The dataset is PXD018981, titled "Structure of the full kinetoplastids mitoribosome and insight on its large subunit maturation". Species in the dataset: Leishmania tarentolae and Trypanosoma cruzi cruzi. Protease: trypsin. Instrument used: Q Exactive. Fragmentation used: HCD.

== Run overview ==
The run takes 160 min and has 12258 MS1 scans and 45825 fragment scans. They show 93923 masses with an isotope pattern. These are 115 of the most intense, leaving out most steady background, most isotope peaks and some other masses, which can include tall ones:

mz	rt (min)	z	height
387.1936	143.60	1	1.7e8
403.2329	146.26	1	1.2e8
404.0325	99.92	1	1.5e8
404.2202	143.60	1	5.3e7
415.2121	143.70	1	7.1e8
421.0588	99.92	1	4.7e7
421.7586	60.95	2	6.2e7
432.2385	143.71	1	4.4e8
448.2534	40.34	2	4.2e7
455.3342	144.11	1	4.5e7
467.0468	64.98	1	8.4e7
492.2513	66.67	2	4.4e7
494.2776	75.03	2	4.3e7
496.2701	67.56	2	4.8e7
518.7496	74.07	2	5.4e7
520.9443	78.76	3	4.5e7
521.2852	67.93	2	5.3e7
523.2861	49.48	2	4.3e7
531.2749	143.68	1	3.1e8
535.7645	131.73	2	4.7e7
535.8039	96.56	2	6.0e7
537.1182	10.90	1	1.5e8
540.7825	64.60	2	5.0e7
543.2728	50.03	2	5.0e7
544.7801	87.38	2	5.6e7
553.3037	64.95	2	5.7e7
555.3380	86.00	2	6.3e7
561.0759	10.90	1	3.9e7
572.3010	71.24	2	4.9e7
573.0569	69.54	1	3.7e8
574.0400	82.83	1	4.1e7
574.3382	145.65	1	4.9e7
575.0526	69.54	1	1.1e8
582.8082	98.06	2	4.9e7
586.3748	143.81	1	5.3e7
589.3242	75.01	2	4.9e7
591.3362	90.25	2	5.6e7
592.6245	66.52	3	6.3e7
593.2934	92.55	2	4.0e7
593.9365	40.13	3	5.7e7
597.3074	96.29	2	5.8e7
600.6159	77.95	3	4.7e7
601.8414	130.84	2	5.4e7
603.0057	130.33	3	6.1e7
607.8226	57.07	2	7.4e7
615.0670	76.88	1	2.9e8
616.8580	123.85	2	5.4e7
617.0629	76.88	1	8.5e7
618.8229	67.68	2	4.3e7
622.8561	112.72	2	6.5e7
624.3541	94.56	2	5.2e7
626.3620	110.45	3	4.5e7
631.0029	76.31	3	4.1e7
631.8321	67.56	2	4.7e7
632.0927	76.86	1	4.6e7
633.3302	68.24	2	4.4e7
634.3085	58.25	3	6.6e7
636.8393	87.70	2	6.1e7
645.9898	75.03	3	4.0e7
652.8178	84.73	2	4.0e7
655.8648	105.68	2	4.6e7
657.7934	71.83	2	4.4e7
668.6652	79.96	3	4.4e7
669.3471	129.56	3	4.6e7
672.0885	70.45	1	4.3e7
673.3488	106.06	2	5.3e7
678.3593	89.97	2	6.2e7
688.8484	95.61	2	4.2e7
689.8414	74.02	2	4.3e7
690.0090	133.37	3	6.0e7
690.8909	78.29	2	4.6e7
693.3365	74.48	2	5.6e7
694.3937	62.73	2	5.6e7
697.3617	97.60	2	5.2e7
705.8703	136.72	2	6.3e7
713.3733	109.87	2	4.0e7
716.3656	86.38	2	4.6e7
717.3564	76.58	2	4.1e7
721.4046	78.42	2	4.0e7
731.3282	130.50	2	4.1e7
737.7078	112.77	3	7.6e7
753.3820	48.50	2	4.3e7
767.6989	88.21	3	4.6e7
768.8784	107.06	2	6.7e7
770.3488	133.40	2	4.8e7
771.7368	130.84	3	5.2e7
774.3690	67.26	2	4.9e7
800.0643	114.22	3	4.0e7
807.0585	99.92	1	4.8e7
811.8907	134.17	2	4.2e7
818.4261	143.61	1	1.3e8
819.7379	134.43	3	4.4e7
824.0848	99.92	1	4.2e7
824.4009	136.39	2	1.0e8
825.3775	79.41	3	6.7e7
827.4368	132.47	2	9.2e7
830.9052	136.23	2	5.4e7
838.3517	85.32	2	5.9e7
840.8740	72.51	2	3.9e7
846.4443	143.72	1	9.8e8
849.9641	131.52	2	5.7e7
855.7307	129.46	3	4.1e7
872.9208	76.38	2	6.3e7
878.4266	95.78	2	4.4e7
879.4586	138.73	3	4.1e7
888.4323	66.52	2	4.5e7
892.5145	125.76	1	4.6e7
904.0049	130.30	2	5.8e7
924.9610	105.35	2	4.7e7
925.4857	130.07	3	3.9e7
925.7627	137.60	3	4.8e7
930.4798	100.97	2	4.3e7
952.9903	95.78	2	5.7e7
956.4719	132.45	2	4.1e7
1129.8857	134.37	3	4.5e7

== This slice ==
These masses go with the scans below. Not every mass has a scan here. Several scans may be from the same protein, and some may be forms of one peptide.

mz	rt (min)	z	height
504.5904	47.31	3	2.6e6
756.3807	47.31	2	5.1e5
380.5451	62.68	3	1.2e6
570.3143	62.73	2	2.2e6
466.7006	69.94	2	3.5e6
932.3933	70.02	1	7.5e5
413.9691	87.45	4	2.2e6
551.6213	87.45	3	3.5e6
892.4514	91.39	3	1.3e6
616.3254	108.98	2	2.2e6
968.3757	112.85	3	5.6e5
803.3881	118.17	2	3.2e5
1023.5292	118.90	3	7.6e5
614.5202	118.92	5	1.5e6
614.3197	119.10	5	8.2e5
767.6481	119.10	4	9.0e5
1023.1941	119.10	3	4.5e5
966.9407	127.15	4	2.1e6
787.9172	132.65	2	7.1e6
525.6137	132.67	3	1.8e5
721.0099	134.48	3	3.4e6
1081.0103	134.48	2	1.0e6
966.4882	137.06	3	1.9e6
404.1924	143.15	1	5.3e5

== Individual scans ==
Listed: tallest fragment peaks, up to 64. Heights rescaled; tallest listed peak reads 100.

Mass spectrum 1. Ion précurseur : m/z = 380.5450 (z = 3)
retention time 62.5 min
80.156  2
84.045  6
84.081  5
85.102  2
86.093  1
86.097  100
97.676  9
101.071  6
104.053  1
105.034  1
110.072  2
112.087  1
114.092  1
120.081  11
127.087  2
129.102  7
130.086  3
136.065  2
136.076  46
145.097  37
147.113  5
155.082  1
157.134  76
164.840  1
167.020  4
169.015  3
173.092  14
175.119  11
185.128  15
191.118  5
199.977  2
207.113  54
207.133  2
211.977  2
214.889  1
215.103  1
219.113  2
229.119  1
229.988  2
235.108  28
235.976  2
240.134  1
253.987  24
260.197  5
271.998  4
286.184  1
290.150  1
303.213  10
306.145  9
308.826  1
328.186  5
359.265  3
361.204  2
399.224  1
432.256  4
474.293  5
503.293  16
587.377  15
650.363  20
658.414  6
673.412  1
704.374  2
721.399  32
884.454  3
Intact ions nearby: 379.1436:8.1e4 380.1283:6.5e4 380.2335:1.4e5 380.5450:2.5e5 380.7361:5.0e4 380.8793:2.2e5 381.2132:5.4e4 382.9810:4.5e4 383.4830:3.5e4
Leading candidate: AIAYAFAEKR
Confidence in the match: 99%
Alternative assignments: none
Marked peaks: 84.045 [imm. E-H2O], 84.081 [imm. K-NH3], 86.097 [imm. L/I], 112.087 [imm. R-NH3], 120.081 [imm. F], 136.076 [imm. Y], 157.134 [a2], 175.119 [y1], 185.128 [b2], 191.118 [internal AF-CO], 207.113 [internal AY-CO], 219.113 [internal AF], 235.108 [internal AY], 286.184 [y2-NH3], 290.150 [internal AFA], 303.213 [y2], 306.145 [internal AYA], 361.204 [y6(2+)], 432.256 [y3], 503.293 [y4], 650.363 [y5], 704.374 [y6-NH3], 721.399 [y6], 884.454 [y7]

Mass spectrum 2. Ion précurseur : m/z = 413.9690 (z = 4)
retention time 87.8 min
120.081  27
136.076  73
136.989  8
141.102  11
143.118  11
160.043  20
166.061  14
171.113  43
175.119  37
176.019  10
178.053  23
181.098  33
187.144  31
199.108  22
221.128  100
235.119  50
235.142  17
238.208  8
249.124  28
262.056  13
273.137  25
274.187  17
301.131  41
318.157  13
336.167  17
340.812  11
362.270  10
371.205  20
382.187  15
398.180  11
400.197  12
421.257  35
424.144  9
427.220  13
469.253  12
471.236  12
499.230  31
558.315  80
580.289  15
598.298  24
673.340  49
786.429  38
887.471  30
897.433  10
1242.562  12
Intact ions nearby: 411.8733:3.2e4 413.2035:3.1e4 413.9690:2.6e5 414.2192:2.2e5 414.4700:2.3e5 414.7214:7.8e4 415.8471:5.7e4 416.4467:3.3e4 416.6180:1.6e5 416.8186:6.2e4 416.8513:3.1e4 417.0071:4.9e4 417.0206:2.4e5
Leading candidate: TPHYVAPTLDHFVR
Confidence in the match: 99%
Alternative assignments: none
Marked peaks: 120.081 [imm. F], 136.076 [imm. Y], 171.113 [a2], 175.119 [y1], 181.098 [b2-H2O], 199.108 [b2], 235.119 [internal PH], 273.137 [internal HY-CO], 274.187 [y2], 301.131 [internal HY], 318.157 [b3-H2O], 336.167 [b3], 398.180 [internal PHY], 400.197 [internal HYV], 421.257 [y3], 427.220 [internal PTLD], 471.236 [a4], 499.230 [b4], 558.315 [y4], 580.289 [b5-H2O], 598.298 [b5], 673.340 [y5], 786.429 [y6], 887.471 [y7]

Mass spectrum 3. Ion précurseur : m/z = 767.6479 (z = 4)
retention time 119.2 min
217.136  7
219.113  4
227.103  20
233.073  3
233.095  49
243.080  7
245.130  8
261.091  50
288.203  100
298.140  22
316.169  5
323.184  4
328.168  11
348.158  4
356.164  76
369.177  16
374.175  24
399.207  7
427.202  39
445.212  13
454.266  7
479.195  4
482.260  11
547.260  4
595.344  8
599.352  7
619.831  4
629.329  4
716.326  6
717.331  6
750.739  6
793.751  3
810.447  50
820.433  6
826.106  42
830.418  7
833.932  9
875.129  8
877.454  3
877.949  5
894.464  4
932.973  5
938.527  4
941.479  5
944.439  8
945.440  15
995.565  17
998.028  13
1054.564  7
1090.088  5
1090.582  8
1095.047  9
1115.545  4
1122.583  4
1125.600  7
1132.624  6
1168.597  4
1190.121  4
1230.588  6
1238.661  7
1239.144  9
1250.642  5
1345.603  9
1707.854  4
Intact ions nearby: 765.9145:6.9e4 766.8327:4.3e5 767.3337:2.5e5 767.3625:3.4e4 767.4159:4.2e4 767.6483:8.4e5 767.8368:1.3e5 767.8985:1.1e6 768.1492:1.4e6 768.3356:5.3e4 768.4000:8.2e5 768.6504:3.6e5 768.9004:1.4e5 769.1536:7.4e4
Leading candidate: EMLAFPEAALLQNKESYHGKPNPVDLR
Confidence in the match: 99%
Alternative assignments: none
Marked peaks: 217.136 [internal ML-CO], 219.113 [internal AF], 227.103 [internal PE], 233.095 [a2], 243.080 [b2-H2O], 245.130 [internal ML], 261.091 [b2], 288.203 [y2], 298.140 [internal PEA], 316.169 [internal MLA], 323.184 [internal HGK], 356.164 [b3-H2O], 369.177 [internal PEAA], 374.175 [b3], 427.202 [b4-H2O], 445.212 [b4], 482.260 [internal PEAAL], 595.344 [internal PEAALL], 599.352 [y5], 750.739 [y20(3+)], 793.751 [y21(3+)], 810.447 [y7], 820.433 [y14(2+)], 826.106 [y22(3+)], 875.129 [y23(3+)], 877.454 [y15(2+)], 877.949 [b16-H2O(2+)], 932.973 [y16-NH3(2+)], 941.479 [y16(2+)], 995.565 [y9], 998.028 [y17(2+)], 1054.564 [y18(2+)], 1090.088 [y19(2+)], 1090.582 [y19(2+) M+1], 1125.600 [y20(2+)], 1132.624 [y10], 1168.597 [b11-H2O], 1190.121 [y21(2+)], 1238.661 [y22(2+)]

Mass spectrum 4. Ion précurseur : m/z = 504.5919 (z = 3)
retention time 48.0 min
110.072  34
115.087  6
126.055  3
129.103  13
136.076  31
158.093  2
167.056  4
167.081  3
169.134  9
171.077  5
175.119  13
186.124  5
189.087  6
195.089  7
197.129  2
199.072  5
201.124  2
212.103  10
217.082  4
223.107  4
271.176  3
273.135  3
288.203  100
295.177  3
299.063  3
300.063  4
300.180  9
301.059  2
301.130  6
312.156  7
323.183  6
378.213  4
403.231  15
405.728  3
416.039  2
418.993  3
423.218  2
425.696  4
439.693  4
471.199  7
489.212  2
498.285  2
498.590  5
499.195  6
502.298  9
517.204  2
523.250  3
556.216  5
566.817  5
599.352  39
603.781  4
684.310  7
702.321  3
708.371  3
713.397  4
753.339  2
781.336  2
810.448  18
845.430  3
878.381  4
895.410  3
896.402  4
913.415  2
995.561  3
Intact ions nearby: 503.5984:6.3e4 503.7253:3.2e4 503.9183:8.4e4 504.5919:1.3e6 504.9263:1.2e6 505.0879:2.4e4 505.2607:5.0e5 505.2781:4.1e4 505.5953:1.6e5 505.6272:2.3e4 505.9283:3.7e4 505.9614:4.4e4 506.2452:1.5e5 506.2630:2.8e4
Against scan 3, the neutral mass is about 1555.81 Da lighter. Recurring here: scan 3's y2, y5, y7 and y9.
Leading candidate: ESYHGKPNPVDLR
Confidence in the match: 99%
Alternative assignments: none
Marked peaks: 110.072 [imm. H], 136.076 [imm. Y], 158.093 [y1-NH3], 169.134 [internal PV-CO], 175.119 [y1], 186.124 [internal GK], 189.087 [a2], 195.089 [internal HG], 197.129 [internal PV], 199.072 [b2-H2O], 212.103 [internal PN], 217.082 [b2], 271.176 [y2-NH3], 273.135 [internal YH-CO], 288.203 [y2], 300.180 [y5(2+)], 301.130 [internal YH], 312.156 [internal PVD], 323.183 [internal HGK], 378.213 [y10(3+)], 403.231 [y3], 405.728 [y7(2+)], 489.212 [a4], 498.285 [y9(2+)], 498.590 [parent-H2O(3+)], 499.195 [b4-H2O], 502.298 [y4], 517.204 [b4], 523.250 [internal PNPVD], 556.216 [b5-H2O], 566.817 [y10(2+)], 599.352 [y5], 603.781 [b11-H2O(2+)], 684.310 [b6-H2O], 702.321 [b6], 713.397 [y6], 810.448 [y7], 895.410 [b8-H2O], 913.415 [b8], 995.561 [y9]

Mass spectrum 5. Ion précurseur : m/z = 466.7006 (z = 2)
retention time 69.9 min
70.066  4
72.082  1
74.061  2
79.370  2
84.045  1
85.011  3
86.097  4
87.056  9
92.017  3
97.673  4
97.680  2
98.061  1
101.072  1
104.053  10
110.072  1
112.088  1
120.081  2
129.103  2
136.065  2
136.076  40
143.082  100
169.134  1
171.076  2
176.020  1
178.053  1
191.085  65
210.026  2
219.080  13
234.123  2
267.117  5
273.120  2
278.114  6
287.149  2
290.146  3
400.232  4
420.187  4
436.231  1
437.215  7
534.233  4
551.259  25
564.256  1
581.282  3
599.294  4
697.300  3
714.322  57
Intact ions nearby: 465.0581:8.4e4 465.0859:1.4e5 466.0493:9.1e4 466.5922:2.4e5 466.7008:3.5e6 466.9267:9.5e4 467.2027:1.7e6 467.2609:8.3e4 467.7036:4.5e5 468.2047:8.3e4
Leading candidate: SMYNFRD
Confidence in the match: 99%
Alternative assignments: none
Marked peaks: 87.056 [imm. N], 104.053 [imm. M], 112.088 [imm. R-NH3], 120.081 [imm. F], 136.076 [imm. Y], 191.085 [a2], 219.080 [b2], 273.120 [y2-NH3], 278.114 [internal YN], 290.146 [y2], 420.187 [y3-NH3], 437.215 [y3], 534.233 [y4-NH3], 551.259 [y4], 581.282 [internal YNFR], 697.300 [y5-NH3], 714.322 [y5]

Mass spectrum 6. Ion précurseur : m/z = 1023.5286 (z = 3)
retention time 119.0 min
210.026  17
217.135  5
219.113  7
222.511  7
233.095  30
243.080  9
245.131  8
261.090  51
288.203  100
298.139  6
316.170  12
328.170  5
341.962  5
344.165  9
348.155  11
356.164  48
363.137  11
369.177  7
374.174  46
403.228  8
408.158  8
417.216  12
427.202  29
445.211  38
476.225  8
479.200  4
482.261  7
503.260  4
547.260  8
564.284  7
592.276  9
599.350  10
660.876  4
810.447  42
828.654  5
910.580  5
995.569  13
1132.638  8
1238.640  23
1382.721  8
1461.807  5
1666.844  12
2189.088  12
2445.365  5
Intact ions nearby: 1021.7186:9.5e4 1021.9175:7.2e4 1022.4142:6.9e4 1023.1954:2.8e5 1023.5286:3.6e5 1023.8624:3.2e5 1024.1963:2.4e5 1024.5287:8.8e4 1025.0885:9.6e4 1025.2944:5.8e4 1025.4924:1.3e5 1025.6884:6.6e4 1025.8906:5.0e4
Leading candidate: EMLAFPEAALLQNKESYHGKPNPVDLR isolated at M+1
Confidence in the match: 90%
Alternative assignments: none
Marked peaks: 217.135 [internal ML-CO], 219.113 [internal AF], 233.095 [a2], 243.080 [b2-H2O], 245.131 [internal ML], 261.090 [b2], 288.203 [y2], 298.139 [internal PEA], 316.170 [internal MLA], 356.164 [b3-H2O], 369.177 [internal PEAA], 374.174 [b3], 403.228 [y3], 417.216 [a4], 427.202 [b4-H2O], 445.211 [b4], 482.261 [internal PEAAL], 564.284 [a5], 592.276 [b5], 599.350 [y5], 810.447 [y7], 995.569 [y9], 1132.638 [y10], 1238.640 [y22(2+)], 1382.721 [y12]

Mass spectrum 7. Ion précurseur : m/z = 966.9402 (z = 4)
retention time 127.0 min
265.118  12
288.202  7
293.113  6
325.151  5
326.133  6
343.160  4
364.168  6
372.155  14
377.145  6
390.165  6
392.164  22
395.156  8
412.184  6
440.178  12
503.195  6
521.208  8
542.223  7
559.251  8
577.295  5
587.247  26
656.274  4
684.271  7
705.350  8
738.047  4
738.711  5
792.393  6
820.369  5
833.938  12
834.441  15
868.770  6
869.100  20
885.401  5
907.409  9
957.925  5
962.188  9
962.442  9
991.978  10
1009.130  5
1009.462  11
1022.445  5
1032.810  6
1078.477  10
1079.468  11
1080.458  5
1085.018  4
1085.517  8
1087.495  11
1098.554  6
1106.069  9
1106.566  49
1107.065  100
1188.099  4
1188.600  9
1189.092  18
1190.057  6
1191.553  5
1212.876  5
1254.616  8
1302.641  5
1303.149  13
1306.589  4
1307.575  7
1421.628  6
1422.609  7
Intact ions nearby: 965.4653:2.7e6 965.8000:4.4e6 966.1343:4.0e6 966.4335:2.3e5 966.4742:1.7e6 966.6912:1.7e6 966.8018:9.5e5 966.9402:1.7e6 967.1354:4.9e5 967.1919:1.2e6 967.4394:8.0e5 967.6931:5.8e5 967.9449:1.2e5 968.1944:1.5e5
Leading candidate: not identified

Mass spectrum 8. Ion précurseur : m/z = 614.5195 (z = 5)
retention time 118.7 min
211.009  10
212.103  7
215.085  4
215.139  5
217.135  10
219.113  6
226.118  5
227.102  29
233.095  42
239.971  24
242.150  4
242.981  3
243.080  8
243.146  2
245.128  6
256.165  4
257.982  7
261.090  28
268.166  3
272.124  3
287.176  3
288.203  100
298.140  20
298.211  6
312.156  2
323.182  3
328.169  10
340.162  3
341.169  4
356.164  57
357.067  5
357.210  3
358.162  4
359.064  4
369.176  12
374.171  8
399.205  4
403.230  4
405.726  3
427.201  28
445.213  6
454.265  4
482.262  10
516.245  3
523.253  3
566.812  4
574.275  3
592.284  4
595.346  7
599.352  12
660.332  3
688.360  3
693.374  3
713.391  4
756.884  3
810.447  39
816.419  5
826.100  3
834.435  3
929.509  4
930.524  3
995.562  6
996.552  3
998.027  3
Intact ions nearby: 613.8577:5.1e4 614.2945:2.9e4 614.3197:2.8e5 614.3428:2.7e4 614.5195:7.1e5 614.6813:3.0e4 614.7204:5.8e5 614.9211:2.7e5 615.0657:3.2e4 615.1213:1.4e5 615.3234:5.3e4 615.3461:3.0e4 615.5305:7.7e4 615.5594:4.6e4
Leading candidate: EMLAFPEAALLQNKESYHGKPNPVDLR isolated at M+1
Confidence in the match: 90%
Alternative assignments: none
Marked peaks: 212.103 [internal PN], 217.135 [internal FP-CO], 219.113 [internal AF], 227.102 [internal PE], 233.095 [a2], 242.150 [internal LQ], 243.080 [b2-H2O], 243.146 [internal NK], 245.128 [internal FP], 256.165 [internal AAL], 261.090 [b2], 272.124 [internal EAA], 288.203 [y2], 298.140 [internal PEA], 298.211 [internal ALL], 312.156 [internal PVD], 323.182 [internal HGK], 356.164 [b3-H2O], 369.176 [internal PEAA], 374.171 [b3], 403.230 [y3], 405.726 [y7(2+)], 427.201 [b4-H2O], 445.213 [b4], 482.262 [internal PEAAL], 523.253 [internal PNPVD], 566.812 [y10(2+)], 574.275 [b5-H2O], 592.284 [b5], 595.346 [internal PEAALL], 599.352 [y5], 713.391 [y6], 810.447 [y7], 826.100 [y22(3+)], 834.435 [b15-H2O(2+)], 995.562 [y9], 998.027 [y17(2+)]

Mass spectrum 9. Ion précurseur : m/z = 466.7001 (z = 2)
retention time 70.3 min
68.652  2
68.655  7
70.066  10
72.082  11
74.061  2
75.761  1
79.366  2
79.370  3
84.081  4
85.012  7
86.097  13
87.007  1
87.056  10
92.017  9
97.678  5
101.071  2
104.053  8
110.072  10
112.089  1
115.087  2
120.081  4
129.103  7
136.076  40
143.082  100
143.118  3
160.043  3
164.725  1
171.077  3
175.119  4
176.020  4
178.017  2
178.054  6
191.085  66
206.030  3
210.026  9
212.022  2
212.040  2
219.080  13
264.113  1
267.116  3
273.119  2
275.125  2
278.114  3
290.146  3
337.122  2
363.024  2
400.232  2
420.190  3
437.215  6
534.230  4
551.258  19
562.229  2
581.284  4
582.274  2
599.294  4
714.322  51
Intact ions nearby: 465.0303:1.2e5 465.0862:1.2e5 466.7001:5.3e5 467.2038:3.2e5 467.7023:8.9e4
The same precursor as scan 5 and at about the same time. The peaks in common include scan 5's b2, y2, y3, y4 and y5.
Leading candidate: SMYNFRD
Confidence in the match: 95%
Alternative assignments: none
Marked peaks: 87.056 [imm. N], 104.053 [imm. M], 112.089 [imm. R-NH3], 120.081 [imm. F], 136.076 [imm. Y], 191.085 [a2], 219.080 [b2], 273.119 [y2-NH3], 278.114 [internal YN], 290.146 [y2], 420.190 [y3-NH3], 437.215 [y3], 534.230 [y4-NH3], 551.258 [y4], 581.284 [internal YNFR], 714.322 [y5]

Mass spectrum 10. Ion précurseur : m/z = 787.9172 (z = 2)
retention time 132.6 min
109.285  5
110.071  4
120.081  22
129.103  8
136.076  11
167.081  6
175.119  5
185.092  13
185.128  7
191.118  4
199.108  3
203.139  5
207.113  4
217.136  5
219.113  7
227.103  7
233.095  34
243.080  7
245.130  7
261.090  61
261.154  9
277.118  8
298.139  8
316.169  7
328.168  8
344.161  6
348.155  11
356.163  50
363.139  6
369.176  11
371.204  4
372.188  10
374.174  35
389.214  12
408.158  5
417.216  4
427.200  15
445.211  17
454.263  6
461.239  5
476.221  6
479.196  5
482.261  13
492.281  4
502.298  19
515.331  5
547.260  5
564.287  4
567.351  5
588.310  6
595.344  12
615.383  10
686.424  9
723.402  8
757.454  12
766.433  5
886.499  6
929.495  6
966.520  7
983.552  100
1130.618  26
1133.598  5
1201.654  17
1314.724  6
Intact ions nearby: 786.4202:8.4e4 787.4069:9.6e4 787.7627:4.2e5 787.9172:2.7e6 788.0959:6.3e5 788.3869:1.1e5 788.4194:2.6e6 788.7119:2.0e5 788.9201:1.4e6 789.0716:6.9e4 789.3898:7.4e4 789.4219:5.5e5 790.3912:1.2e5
Relative to scan 3, the neutral mass is about 1492.74 Da lighter. Recurring here: that scan's b2, b3 and b4. Shifted by that mass, divided by the ion's charge: scan 3's y22(2+) to 492.281 (y9(2+) here).
Leading candidate: EMLAFPEAALLQNK
Confidence in the match: 99%
Alternative assignments: none
Marked peaks: 120.081 [imm. F], 129.103 [y1-H2O], 185.128 [internal LA], 191.118 [internal AF-CO], 199.108 [internal PE-CO], 217.136 [internal ML-CO], 219.113 [internal AF], 227.103 [internal PE], 233.095 [a2], 243.080 [b2-H2O], 245.130 [internal ML], 261.090 [b2], 261.154 [y2], 298.139 [internal PEA], 316.169 [internal MLA], 356.163 [b3-H2O], 369.176 [internal PEAA], 371.204 [y3-H2O], 372.188 [y3-NH3], 374.174 [b3], 389.214 [y3], 417.216 [a4], 427.200 [b4-H2O], 445.211 [b4], 482.261 [internal PEAAL], 492.281 [y9(2+)], 502.298 [y4], 595.344 [internal PEAALL], 615.383 [y5], 686.424 [y6], 723.402 [y13(2+)], 757.454 [y7], 886.499 [y8], 966.520 [y9-NH3], 983.552 [y9], 1130.618 [y10], 1201.654 [y11]

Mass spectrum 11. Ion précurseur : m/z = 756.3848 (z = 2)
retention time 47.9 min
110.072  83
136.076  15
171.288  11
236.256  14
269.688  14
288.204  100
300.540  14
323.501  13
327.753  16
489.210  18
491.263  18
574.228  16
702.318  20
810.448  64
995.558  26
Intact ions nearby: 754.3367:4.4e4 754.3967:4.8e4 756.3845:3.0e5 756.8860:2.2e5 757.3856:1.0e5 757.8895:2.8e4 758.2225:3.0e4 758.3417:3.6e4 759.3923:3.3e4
Same neutral mass as scan 4, in a different charge state and at about the same time. The peaks in common include scan 4's b6, y2, y7 and y9.
Leading candidate: ESYHGKPNPVDLR
Confidence in the match: 90%
Alternative assignments: none
Marked peaks: 110.072 [imm. H], 136.076 [imm. Y], 288.204 [y2], 574.228 [b5], 702.318 [b6], 810.448 [y7], 995.558 [y9]

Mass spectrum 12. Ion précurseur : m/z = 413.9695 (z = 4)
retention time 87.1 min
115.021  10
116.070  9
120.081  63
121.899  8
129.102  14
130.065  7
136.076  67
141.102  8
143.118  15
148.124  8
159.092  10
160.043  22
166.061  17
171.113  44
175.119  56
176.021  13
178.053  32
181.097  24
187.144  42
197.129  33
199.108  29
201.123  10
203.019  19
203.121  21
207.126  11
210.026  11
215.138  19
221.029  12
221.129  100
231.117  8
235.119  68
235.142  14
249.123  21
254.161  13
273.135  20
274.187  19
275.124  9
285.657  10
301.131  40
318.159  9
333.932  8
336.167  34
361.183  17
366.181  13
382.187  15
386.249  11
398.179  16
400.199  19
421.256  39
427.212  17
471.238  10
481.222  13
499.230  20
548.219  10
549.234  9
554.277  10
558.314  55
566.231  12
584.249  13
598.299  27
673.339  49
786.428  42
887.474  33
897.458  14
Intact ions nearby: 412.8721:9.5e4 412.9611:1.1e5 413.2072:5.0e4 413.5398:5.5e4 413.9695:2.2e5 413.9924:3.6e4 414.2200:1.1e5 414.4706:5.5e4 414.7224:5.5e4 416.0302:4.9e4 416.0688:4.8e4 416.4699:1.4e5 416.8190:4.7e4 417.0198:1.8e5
Same precursor as scan 2. The peaks in common include that scan's b5, y1, y2, y3, y4, y5, y6 and y7.
Leading candidate: TPHYVAPTLDHFVR
Confidence in the match: 99%
Alternative assignments: none
Marked peaks: 120.081 [imm. F], 136.076 [imm. Y], 171.113 [a2], 175.119 [y1], 181.097 [b2-H2O], 187.144 [internal TL-CO], 197.129 [internal TL-H2O], 199.108 [b2], 207.126 [internal PH-CO], 215.138 [internal TL], 235.119 [internal PH], 273.135 [internal HY-CO], 274.187 [y2], 301.131 [internal HY], 318.159 [b3-H2O], 336.167 [b3], 398.179 [internal PHY], 400.199 [internal HYV], 421.256 [y3], 471.238 [a4], 481.222 [b4-H2O], 499.230 [b4], 558.314 [y4], 598.299 [b5], 673.339 [y5], 786.428 [y6], 887.474 [y7]

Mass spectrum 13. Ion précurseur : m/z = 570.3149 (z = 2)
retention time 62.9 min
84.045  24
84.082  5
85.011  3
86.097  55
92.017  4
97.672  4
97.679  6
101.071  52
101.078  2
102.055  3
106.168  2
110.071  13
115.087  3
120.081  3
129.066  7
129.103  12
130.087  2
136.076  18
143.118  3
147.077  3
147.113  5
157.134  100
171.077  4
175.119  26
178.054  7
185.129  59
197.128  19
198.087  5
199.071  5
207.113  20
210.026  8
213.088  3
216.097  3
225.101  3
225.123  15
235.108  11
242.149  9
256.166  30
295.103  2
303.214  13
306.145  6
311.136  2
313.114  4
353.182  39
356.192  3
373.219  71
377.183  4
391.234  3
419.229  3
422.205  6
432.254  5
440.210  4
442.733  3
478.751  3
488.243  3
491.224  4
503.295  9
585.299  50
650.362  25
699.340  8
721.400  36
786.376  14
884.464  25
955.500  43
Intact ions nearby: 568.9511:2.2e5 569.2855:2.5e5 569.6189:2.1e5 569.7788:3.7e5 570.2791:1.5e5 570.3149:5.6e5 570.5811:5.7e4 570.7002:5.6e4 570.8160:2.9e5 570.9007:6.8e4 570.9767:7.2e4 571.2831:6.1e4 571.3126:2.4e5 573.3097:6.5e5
The same neutral mass as scan 1, at another charge and at about the same time. Shared peaks include that scan's b2, y1, y2, y3, y4, y5, y6 and y7.
Leading candidate: AIAYAFAEKR
Confidence in the match: 99%
Alternative assignments: none
Marked peaks: 84.045 [imm. E-H2O], 84.082 [imm. K-NH3], 86.097 [imm. L/I], 102.055 [imm. E], 120.081 [imm. F], 136.076 [imm. Y], 157.134 [a2], 175.119 [y1], 185.129 [b2], 207.113 [internal AY-CO], 235.108 [internal AY], 256.166 [b3], 303.214 [y2], 306.145 [internal AYA], 391.234 [a4], 419.229 [b4], 432.254 [y3], 442.733 [y7(2+)], 503.295 [y4], 650.362 [y5], 721.400 [y6], 884.464 [y7], 955.500 [y8]

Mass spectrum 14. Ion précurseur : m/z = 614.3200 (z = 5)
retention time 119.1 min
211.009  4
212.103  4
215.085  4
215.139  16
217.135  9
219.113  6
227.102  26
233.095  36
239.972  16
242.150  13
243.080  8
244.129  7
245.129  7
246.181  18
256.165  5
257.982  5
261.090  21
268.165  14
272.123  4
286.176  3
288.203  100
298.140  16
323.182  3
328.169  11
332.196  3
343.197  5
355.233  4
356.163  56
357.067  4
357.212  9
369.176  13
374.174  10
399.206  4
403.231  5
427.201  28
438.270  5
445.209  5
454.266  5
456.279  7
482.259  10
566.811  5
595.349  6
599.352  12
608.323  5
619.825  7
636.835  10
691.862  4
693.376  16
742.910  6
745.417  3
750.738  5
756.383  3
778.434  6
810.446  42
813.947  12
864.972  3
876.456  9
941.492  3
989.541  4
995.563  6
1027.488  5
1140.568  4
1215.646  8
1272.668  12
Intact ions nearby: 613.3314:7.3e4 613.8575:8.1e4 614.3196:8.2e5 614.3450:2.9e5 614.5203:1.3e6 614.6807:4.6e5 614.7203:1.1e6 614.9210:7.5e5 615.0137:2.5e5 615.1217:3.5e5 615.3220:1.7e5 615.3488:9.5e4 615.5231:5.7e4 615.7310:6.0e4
The same neutral mass as scan 3, in a different charge state and at about the same time. Shared peaks include scan 3's b2, b3, b4, y2, y5, y7, y9 and y20(3+).
Leading candidate: EMLAFPEAALLQNKESYHGKPNPVDLR
Confidence in the match: 99%
Alternative assignments: none
Marked peaks: 212.103 [internal PN], 217.135 [internal FP-CO], 219.113 [internal AF], 227.102 [internal PE], 233.095 [a2], 242.150 [internal LQ], 243.080 [b2-H2O], 245.129 [internal FP], 256.165 [internal AAL], 261.090 [b2], 272.123 [internal EAA], 288.203 [y2], 298.140 [internal PEA], 323.182 [internal HGK], 332.196 [internal LAF], 355.233 [internal LLQ], 356.163 [b3-H2O], 369.176 [internal PEAA], 374.174 [b3], 403.231 [y3], 427.201 [b4-H2O], 445.209 [b4], 482.259 [internal PEAAL], 566.811 [y10(2+)], 595.349 [internal PEAALL], 599.352 [y5], 691.862 [y12(2+)], 750.738 [y20(3+)], 756.383 [y13(2+)], 810.446 [y7], 995.563 [y9]
Likely co-fragmented peptide: LTAAVLGPELMEVRDVK (3+), giving 215.139 [b2], 246.181 [y2], 286.176 [b3], 357.212 [b4], 456.279 [b5], 745.417 [y6], 876.456 [y7], 989.541 [y8], 1215.646 [y10], 1272.668 [y11]

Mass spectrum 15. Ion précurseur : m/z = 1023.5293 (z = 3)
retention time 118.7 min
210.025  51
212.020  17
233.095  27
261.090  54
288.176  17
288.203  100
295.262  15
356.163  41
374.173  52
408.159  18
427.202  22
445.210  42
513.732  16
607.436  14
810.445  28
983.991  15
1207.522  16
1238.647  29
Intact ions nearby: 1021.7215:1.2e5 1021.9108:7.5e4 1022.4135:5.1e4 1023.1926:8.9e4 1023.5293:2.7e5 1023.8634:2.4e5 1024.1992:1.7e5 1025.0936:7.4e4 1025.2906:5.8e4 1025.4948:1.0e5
Leading candidate: EMLAFPEAALLQNKESYHGKPNPVDLR isolated at M+1
Confidence in the match: 60%
Alternative assignments: none
Marked peaks: 233.095 [a2], 261.090 [b2], 288.203 [y2], 356.163 [b3-H2O], 374.173 [b3], 427.202 [b4-H2O], 445.210 [b4], 810.445 [y7], 1238.647 [y22(2+)]

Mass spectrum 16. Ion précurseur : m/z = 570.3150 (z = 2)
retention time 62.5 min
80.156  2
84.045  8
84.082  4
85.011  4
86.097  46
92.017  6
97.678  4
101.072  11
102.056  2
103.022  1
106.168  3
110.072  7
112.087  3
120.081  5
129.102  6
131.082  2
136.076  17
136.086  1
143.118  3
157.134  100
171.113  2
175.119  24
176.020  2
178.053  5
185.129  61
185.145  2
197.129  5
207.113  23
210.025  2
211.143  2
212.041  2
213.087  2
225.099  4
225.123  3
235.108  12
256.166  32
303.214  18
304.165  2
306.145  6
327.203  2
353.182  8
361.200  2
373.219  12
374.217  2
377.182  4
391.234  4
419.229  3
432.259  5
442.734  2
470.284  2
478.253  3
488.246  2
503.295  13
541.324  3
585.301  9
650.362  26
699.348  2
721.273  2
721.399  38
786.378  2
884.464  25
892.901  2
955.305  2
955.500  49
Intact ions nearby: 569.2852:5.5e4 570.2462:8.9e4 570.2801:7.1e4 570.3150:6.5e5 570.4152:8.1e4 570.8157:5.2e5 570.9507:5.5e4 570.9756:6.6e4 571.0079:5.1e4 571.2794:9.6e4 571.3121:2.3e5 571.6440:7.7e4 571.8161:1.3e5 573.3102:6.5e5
Same precursor as scan 13 and at about the same time. Shared peaks include that scan's y2, y3, y4, y5, y6, y7, y7(2+) and y8.
Leading candidate: AIAYAFAEKR
Confidence in the match: 99%
Alternative assignments: none
Marked peaks: 84.045 [imm. E-H2O], 84.082 [imm. K-NH3], 86.097 [imm. L/I], 102.056 [imm. E], 112.087 [imm. R-NH3], 120.081 [imm. F], 136.076 [imm. Y], 157.134 [a2], 175.119 [y1], 185.129 [b2], 207.113 [internal AY-CO], 235.108 [internal AY], 256.166 [b3], 303.214 [y2], 306.145 [internal AYA], 361.200 [y6(2+)], 391.234 [a4], 419.229 [b4], 432.259 [y3], 442.734 [y7(2+)], 478.253 [y8(2+)], 503.295 [y4], 650.362 [y5], 721.399 [y6], 884.464 [y7], 955.500 [y8]

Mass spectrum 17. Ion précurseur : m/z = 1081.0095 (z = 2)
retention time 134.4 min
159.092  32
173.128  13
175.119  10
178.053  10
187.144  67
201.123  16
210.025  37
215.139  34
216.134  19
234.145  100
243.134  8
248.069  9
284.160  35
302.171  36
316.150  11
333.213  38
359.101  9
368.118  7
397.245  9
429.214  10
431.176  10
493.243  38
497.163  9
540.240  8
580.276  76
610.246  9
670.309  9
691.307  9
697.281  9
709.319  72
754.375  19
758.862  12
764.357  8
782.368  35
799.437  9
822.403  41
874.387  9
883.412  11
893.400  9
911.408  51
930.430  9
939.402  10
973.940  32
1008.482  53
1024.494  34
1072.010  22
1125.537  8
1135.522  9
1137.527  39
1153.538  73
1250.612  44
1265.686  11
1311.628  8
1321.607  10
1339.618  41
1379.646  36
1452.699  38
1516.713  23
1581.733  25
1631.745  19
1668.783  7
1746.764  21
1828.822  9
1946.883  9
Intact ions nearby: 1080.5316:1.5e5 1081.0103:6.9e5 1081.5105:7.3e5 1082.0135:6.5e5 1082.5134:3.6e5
Leading candidate: TLSIDDHELEWIESC[+57.0215]VSK
Confidence in the match: 99%
Alternative assignments: none
Marked peaks: 159.092 [imm. W], 173.128 [internal LS-CO], 187.144 [a2], 201.123 [internal LS], 215.139 [b2], 216.134 [y2-H2O], 234.145 [y2], 243.134 [internal EL], 248.069 [internal SC[+57.0215]], 284.160 [b3-H2O], 302.171 [b3], 316.150 [internal SID], 333.213 [y3], 368.118 [internal DDH], 397.245 [b4-H2O], 429.214 [internal LEW], 431.176 [internal SIDD], 493.243 [y4], 497.163 [internal DDHE], 580.276 [y5], 670.309 [b11(2+)], 691.307 [y6-H2O], 709.319 [y6], 754.375 [a7], 758.862 [y12(2+)], 764.357 [b7-H2O], 782.368 [b7], 822.403 [y7], 883.412 [a8], 893.400 [b8-H2O], 911.408 [b8], 930.430 [y15(2+)], 973.940 [y16(2+)], 1008.482 [y8], 1024.494 [b9], 1072.010 [parent-H2O(2+)], 1125.537 [a10], 1135.522 [b10-H2O], 1137.527 [y9], 1153.538 [b10], 1250.612 [y10], 1311.628 [a11], 1321.607 [b11-H2O], 1339.618 [b11], 1379.646 [y11], 1452.699 [b12], 1516.713 [y12], 1581.733 [b13], 1631.745 [y13], 1668.783 [b14], 1746.764 [y14], 1828.822 [b15], 1946.883 [y16]

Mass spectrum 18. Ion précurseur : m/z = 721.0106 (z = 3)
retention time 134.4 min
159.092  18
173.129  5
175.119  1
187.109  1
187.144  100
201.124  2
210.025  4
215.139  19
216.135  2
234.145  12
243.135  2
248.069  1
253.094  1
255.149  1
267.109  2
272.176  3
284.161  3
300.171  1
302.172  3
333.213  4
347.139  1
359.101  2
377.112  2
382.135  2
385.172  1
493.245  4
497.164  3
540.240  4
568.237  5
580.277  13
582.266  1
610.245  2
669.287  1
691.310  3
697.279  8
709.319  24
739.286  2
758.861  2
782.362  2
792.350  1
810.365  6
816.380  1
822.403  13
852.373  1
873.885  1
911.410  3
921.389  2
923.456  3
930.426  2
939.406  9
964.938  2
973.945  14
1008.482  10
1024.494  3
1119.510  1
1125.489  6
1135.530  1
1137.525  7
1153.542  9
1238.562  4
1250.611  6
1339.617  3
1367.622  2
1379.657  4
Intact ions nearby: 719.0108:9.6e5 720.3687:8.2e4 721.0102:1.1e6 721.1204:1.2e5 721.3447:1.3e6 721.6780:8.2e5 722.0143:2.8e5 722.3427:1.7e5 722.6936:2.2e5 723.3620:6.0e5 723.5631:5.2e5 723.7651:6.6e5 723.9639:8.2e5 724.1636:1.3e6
Same neutral mass as scan 17, at another charge and at about the same time. Shared peaks include scan 17's y7, y8, y9, y10, y11, y12(2+), y15(2+) and y16(2+).
Leading candidate: TLSIDDHELEWIESC[+57.0215]VSK
Confidence in the match: 99%
Alternative assignments: none
Marked peaks: 159.092 [imm. W], 173.129 [internal LS-CO], 187.109 [internal VS], 187.144 [a2], 201.124 [internal LS], 215.139 [b2], 216.135 [y2-H2O], 234.145 [y2], 243.135 [internal EL], 248.069 [internal SC[+57.0215]], 253.094 [internal DH], 267.109 [internal HE], 272.176 [internal WI-CO], 284.161 [b3-H2O], 300.171 [internal WI], 302.172 [b3], 333.213 [y3], 347.139 [internal SC[+57.0215]V], 359.101 [internal ESC[+57.0215]-H2O], 377.112 [internal ESC[+57.0215]], 382.135 [internal DHE], 493.245 [y4], 497.164 [internal DDHE], 580.277 [y5], 691.310 [y6-H2O], 709.319 [y6], 758.861 [y12(2+)], 782.362 [b7], 816.380 [y13(2+)], 822.403 [y7], 873.885 [y14(2+)], 911.410 [b8], 930.426 [y15(2+)], 964.938 [y16-H2O(2+)], 973.945 [y16(2+)], 1008.482 [y8], 1024.494 [b9], 1119.510 [y9-H2O], 1135.530 [b10-H2O], 1137.525 [y9], 1153.542 [b10], 1250.611 [y10], 1339.617 [b11], 1379.657 [y11]

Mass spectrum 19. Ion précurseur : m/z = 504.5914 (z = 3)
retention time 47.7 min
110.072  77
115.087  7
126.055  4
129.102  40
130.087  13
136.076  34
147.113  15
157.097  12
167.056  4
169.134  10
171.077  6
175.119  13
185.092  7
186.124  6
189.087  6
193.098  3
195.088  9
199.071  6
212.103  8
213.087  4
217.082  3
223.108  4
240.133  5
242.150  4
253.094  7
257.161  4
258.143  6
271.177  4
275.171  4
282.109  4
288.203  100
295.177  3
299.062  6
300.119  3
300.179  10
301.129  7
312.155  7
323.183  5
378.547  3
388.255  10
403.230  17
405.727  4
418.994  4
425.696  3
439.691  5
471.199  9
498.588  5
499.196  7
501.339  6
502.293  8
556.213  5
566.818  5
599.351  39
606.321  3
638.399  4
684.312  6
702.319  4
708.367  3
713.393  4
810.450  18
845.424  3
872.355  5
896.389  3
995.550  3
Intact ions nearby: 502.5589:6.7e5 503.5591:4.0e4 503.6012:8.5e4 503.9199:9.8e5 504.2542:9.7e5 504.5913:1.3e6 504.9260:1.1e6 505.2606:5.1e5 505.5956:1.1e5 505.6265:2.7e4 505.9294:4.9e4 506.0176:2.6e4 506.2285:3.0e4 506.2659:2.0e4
Same precursor as scan 4 and at about the same time. The peaks in common include scan 4's y3, y4, y5, y5(2+), y6, y7, y7(2+) and y10(2+).
Leading candidate: ESYHGKPNPVDLR
Confidence in the match: 99%
Alternative assignments: none
Marked peaks: 110.072 [imm. H], 136.076 [imm. Y], 175.119 [y1], 186.124 [internal GK], 189.087 [a2], 195.088 [internal HG], 199.071 [b2-H2O], 212.103 [internal PN], 217.082 [b2], 271.177 [y2-NH3], 288.203 [y2], 300.179 [y5(2+)], 301.129 [internal YH], 312.155 [internal PVD], 323.183 [internal HGK], 403.230 [y3], 405.727 [y7(2+)], 498.588 [parent-H2O(3+)], 499.196 [b4-H2O], 502.293 [y4], 556.213 [b5-H2O], 566.818 [y10(2+)], 599.351 [y5], 684.312 [b6-H2O], 702.319 [b6], 713.393 [y6], 810.450 [y7], 896.389 [b8-NH3]
Likely co-fragmented peptide: SPDHGYSQHILQK (3+), giving 147.113 [y1], 185.092 [b2], 275.171 [y2], 300.119 [b3], 388.255 [y3], 501.339 [y4], 638.399 [y5], 872.355 [b8]

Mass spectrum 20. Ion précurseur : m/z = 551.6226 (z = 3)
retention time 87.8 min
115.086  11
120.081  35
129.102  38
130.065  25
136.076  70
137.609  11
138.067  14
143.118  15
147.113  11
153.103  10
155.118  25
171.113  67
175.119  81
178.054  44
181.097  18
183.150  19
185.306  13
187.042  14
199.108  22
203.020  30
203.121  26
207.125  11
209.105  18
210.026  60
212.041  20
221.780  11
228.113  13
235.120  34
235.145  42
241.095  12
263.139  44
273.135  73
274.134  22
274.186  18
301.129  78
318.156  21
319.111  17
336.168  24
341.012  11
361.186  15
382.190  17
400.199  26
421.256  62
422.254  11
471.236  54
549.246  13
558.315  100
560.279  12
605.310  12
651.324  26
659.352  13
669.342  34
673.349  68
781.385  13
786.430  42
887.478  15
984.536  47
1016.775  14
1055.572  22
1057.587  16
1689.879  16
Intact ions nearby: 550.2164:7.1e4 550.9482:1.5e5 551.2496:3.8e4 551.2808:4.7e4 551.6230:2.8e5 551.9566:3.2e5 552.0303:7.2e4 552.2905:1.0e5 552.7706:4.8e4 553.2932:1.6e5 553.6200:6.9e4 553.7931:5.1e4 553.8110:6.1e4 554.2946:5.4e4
Same neutral mass as scan 2, at another charge and at about the same time. Recurring here: scan 2's b3, y1, y2, y3, y4, y5, y6 and y7.
Leading candidate: TPHYVAPTLDHFVR
Confidence in the match: 99%
Alternative assignments: none
Marked peaks: 120.081 [imm. F], 136.076 [imm. Y], 171.113 [a2], 175.119 [y1], 181.097 [b2-H2O], 199.108 [b2], 207.125 [internal PH-CO], 235.120 [internal PH], 235.145 [internal YV-CO], 263.139 [internal YV], 273.135 [internal HY-CO], 274.186 [y2], 301.129 [internal HY], 318.156 [b3-H2O], 336.168 [b3], 400.199 [internal HYV], 421.256 [y3], 471.236 [internal HYVA], 558.315 [y4], 651.324 [b6-H2O], 659.352 [y11(2+)], 669.342 [b6], 673.349 [y5], 786.430 [y6], 887.478 [y7], 984.536 [y8], 1055.572 [y9]

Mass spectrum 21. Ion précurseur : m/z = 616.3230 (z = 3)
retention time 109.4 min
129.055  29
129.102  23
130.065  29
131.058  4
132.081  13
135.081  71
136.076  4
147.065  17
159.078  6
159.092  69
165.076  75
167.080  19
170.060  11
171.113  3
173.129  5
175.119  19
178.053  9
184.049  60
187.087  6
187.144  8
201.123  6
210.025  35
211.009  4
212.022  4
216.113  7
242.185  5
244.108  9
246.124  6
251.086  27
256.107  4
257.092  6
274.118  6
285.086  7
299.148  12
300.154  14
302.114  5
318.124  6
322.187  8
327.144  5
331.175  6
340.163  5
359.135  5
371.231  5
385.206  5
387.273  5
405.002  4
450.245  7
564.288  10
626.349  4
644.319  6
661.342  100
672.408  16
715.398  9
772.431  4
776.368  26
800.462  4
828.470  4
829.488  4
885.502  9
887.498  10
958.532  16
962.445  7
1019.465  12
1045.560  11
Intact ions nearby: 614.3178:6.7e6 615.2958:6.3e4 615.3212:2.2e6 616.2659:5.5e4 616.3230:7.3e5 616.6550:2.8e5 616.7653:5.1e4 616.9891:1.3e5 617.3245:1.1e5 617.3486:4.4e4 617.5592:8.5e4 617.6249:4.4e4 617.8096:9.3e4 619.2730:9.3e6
Leading candidate: LKEVSASLGWDPNQFR
Confidence in the match: 99%
Alternative assignments: none
Marked peaks: 159.092 [imm. W], 175.119 [y1], 242.185 [b2], 322.187 [y2], 331.175 [y5(2+)], 340.163 [internal PNQ], 359.135 [internal GWD], 371.231 [b3], 450.245 [y3], 564.288 [y4], 644.319 [y5-NH3], 661.342 [y5], 715.398 [b7], 776.368 [y6], 885.502 [b9], 962.445 [y7], 1019.465 [y8]
Likely co-fragmented peptide: WSASQGLDVLR (2+), giving 274.118 [b2], 387.273 [y3], 800.462 [y7], 887.498 [y8], 958.532 [y9], 1045.560 [y10]

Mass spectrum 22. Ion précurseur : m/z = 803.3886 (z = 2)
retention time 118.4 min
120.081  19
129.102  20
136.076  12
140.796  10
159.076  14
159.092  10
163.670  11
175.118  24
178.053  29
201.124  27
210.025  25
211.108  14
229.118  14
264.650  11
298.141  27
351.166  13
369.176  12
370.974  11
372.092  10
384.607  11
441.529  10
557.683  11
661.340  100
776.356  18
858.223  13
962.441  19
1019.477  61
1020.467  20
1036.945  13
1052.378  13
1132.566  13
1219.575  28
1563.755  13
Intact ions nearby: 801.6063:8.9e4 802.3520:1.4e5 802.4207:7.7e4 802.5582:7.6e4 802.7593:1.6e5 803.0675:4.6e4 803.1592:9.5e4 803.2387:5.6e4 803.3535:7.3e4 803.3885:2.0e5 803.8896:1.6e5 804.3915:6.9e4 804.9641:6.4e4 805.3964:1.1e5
Relative to scan 21, the neutral mass is about 241.18 Da lighter. Recurring here: that scan's y1, y5, y6, y7 and y8.
Leading candidate: EVSASLGWDPNQFR
Confidence in the match: 99%
Alternative assignments: none
Marked peaks: 120.081 [imm. F], 159.076 [internal SA], 159.092 [imm. W], 175.118 [y1], 201.124 [a2], 211.108 [b2-H2O], 229.118 [b2], 298.141 [b3-H2O], 369.176 [b4-H2O], 661.340 [y5], 776.356 [y6], 962.441 [y7], 1019.477 [y8], 1132.566 [y9], 1219.575 [y10]

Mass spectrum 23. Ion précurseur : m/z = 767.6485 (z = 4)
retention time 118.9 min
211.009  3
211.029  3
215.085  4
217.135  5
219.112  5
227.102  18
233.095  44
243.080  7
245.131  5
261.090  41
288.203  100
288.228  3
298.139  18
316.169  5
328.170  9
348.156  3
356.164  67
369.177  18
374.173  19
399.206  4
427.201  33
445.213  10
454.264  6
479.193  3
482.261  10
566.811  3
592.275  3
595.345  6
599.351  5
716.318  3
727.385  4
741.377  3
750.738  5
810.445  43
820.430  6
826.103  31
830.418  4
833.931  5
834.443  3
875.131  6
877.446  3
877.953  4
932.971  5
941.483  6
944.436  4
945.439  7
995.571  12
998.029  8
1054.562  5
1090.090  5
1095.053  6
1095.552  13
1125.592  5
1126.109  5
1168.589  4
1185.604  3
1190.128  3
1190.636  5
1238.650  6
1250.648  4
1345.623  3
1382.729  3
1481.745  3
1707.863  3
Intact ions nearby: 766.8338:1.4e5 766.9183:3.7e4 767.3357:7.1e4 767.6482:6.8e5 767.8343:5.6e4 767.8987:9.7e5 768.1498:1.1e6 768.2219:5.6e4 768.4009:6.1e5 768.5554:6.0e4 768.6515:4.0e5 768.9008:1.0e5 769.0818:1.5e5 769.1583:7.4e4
Same neutral mass as scan 14, at another charge and at about the same time. Recurring here: that scan's b3, b4, y2, y5, y7, y9, y10(2+) and y20(3+).
Leading candidate: EMLAFPEAALLQNKESYHGKPNPVDLR
Confidence in the match: 99%
Alternative assignments: none
Marked peaks: 217.135 [internal ML-CO], 219.112 [internal AF], 227.102 [internal PE], 233.095 [a2], 243.080 [b2-H2O], 245.131 [internal ML], 261.090 [b2], 288.203 [y2], 298.139 [internal PEA], 316.169 [internal MLA], 356.164 [b3-H2O], 369.177 [internal PEAA], 374.173 [b3], 427.201 [b4-H2O], 445.213 [b4], 482.261 [internal PEAAL], 566.811 [y10(2+)], 592.275 [b5], 595.345 [internal PEAALL], 599.351 [y5], 750.738 [y20(3+)], 810.445 [y7], 820.430 [y14(2+)], 826.103 [y22(3+)], 834.443 [b15-H2O(2+)], 875.131 [y23(3+)], 877.446 [y15(2+)], 877.953 [b16-H2O(2+)], 932.971 [y16-NH3(2+)], 941.483 [y16(2+)], 995.571 [y9], 998.029 [y17(2+)], 1054.562 [y18(2+)], 1090.090 [y19(2+)], 1125.592 [y20(2+)], 1168.589 [b11-H2O], 1190.128 [y21(2+)], 1190.636 [y21(2+) M+1], 1238.650 [y22(2+)], 1382.729 [y12]

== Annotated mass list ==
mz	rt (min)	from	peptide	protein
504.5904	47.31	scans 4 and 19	ESYHGKPNPVDLR	Uncharacterized protein (A0A640KT76)
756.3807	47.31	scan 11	ESYHGKPNPVDLR	Uncharacterized protein (A0A640KT76)
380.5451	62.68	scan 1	AIAYAFAEKR	Uncharacterized protein (A0A640KT76)
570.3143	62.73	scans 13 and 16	AIAYAFAEKR	Uncharacterized protein (A0A640KT76)
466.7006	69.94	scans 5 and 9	SMYNFRD	Uncharacterized protein (A0A640KT76)
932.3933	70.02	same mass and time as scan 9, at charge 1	SMYNFRD	Uncharacterized protein (A0A640KT76)
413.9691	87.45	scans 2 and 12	TPHYVAPTLDHFVR	Uncharacterized protein (A0A640KT76)
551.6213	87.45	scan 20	TPHYVAPTLDHFVR	Uncharacterized protein (A0A640KT76)
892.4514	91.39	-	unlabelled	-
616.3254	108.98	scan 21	LKEVSASLGWDPNQFR	Uncharacterized protein (A0A640KT76)
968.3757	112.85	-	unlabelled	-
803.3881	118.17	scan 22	EVSASLGWDPNQFR	Uncharacterized protein (A0A640KT76)
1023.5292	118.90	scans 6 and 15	EMLAFPEAALLQNKESYHGKPNPVDLR isolated at M+1	Uncharacterized protein (A0A640KT76)
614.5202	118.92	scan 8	EMLAFPEAALLQNKESYHGKPNPVDLR isolated at M+1	Uncharacterized protein (A0A640KT76)
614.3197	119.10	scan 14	EMLAFPEAALLQNKESYHGKPNPVDLR	Uncharacterized protein (A0A640KT76)
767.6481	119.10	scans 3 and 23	EMLAFPEAALLQNKESYHGKPNPVDLR	Uncharacterized protein (A0A640KT76)
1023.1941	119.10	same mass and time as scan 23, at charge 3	EMLAFPEAALLQNKESYHGKPNPVDLR	Uncharacterized protein (A0A640KT76)
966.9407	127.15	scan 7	unlabelled	-
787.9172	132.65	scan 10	EMLAFPEAALLQNK	Uncharacterized protein (A0A640KT76)
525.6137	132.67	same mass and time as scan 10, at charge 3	EMLAFPEAALLQNK	Uncharacterized protein (A0A640KT76)
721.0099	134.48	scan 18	TLSIDDHELEWIESC[+57.0215]VSK	Uncharacterized protein (A0A640KT76)
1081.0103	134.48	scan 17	TLSIDDHELEWIESC[+57.0215]VSK	Uncharacterized protein (A0A640KT76)
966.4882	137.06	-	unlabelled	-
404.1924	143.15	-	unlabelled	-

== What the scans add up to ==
- Scans 1, 2, 3, 4, 5, 6, 8, 9, 10, 11, 12, 13, 14, 16, 17, 18, 19, 20, 21, 22 and 23: 9 peptides of Uncharacterized protein (LtaPh_3543600, A0A640KT76). These scans cover residues 418-443 and 484-549 of its 549 residues. Scan 15 may belong here too.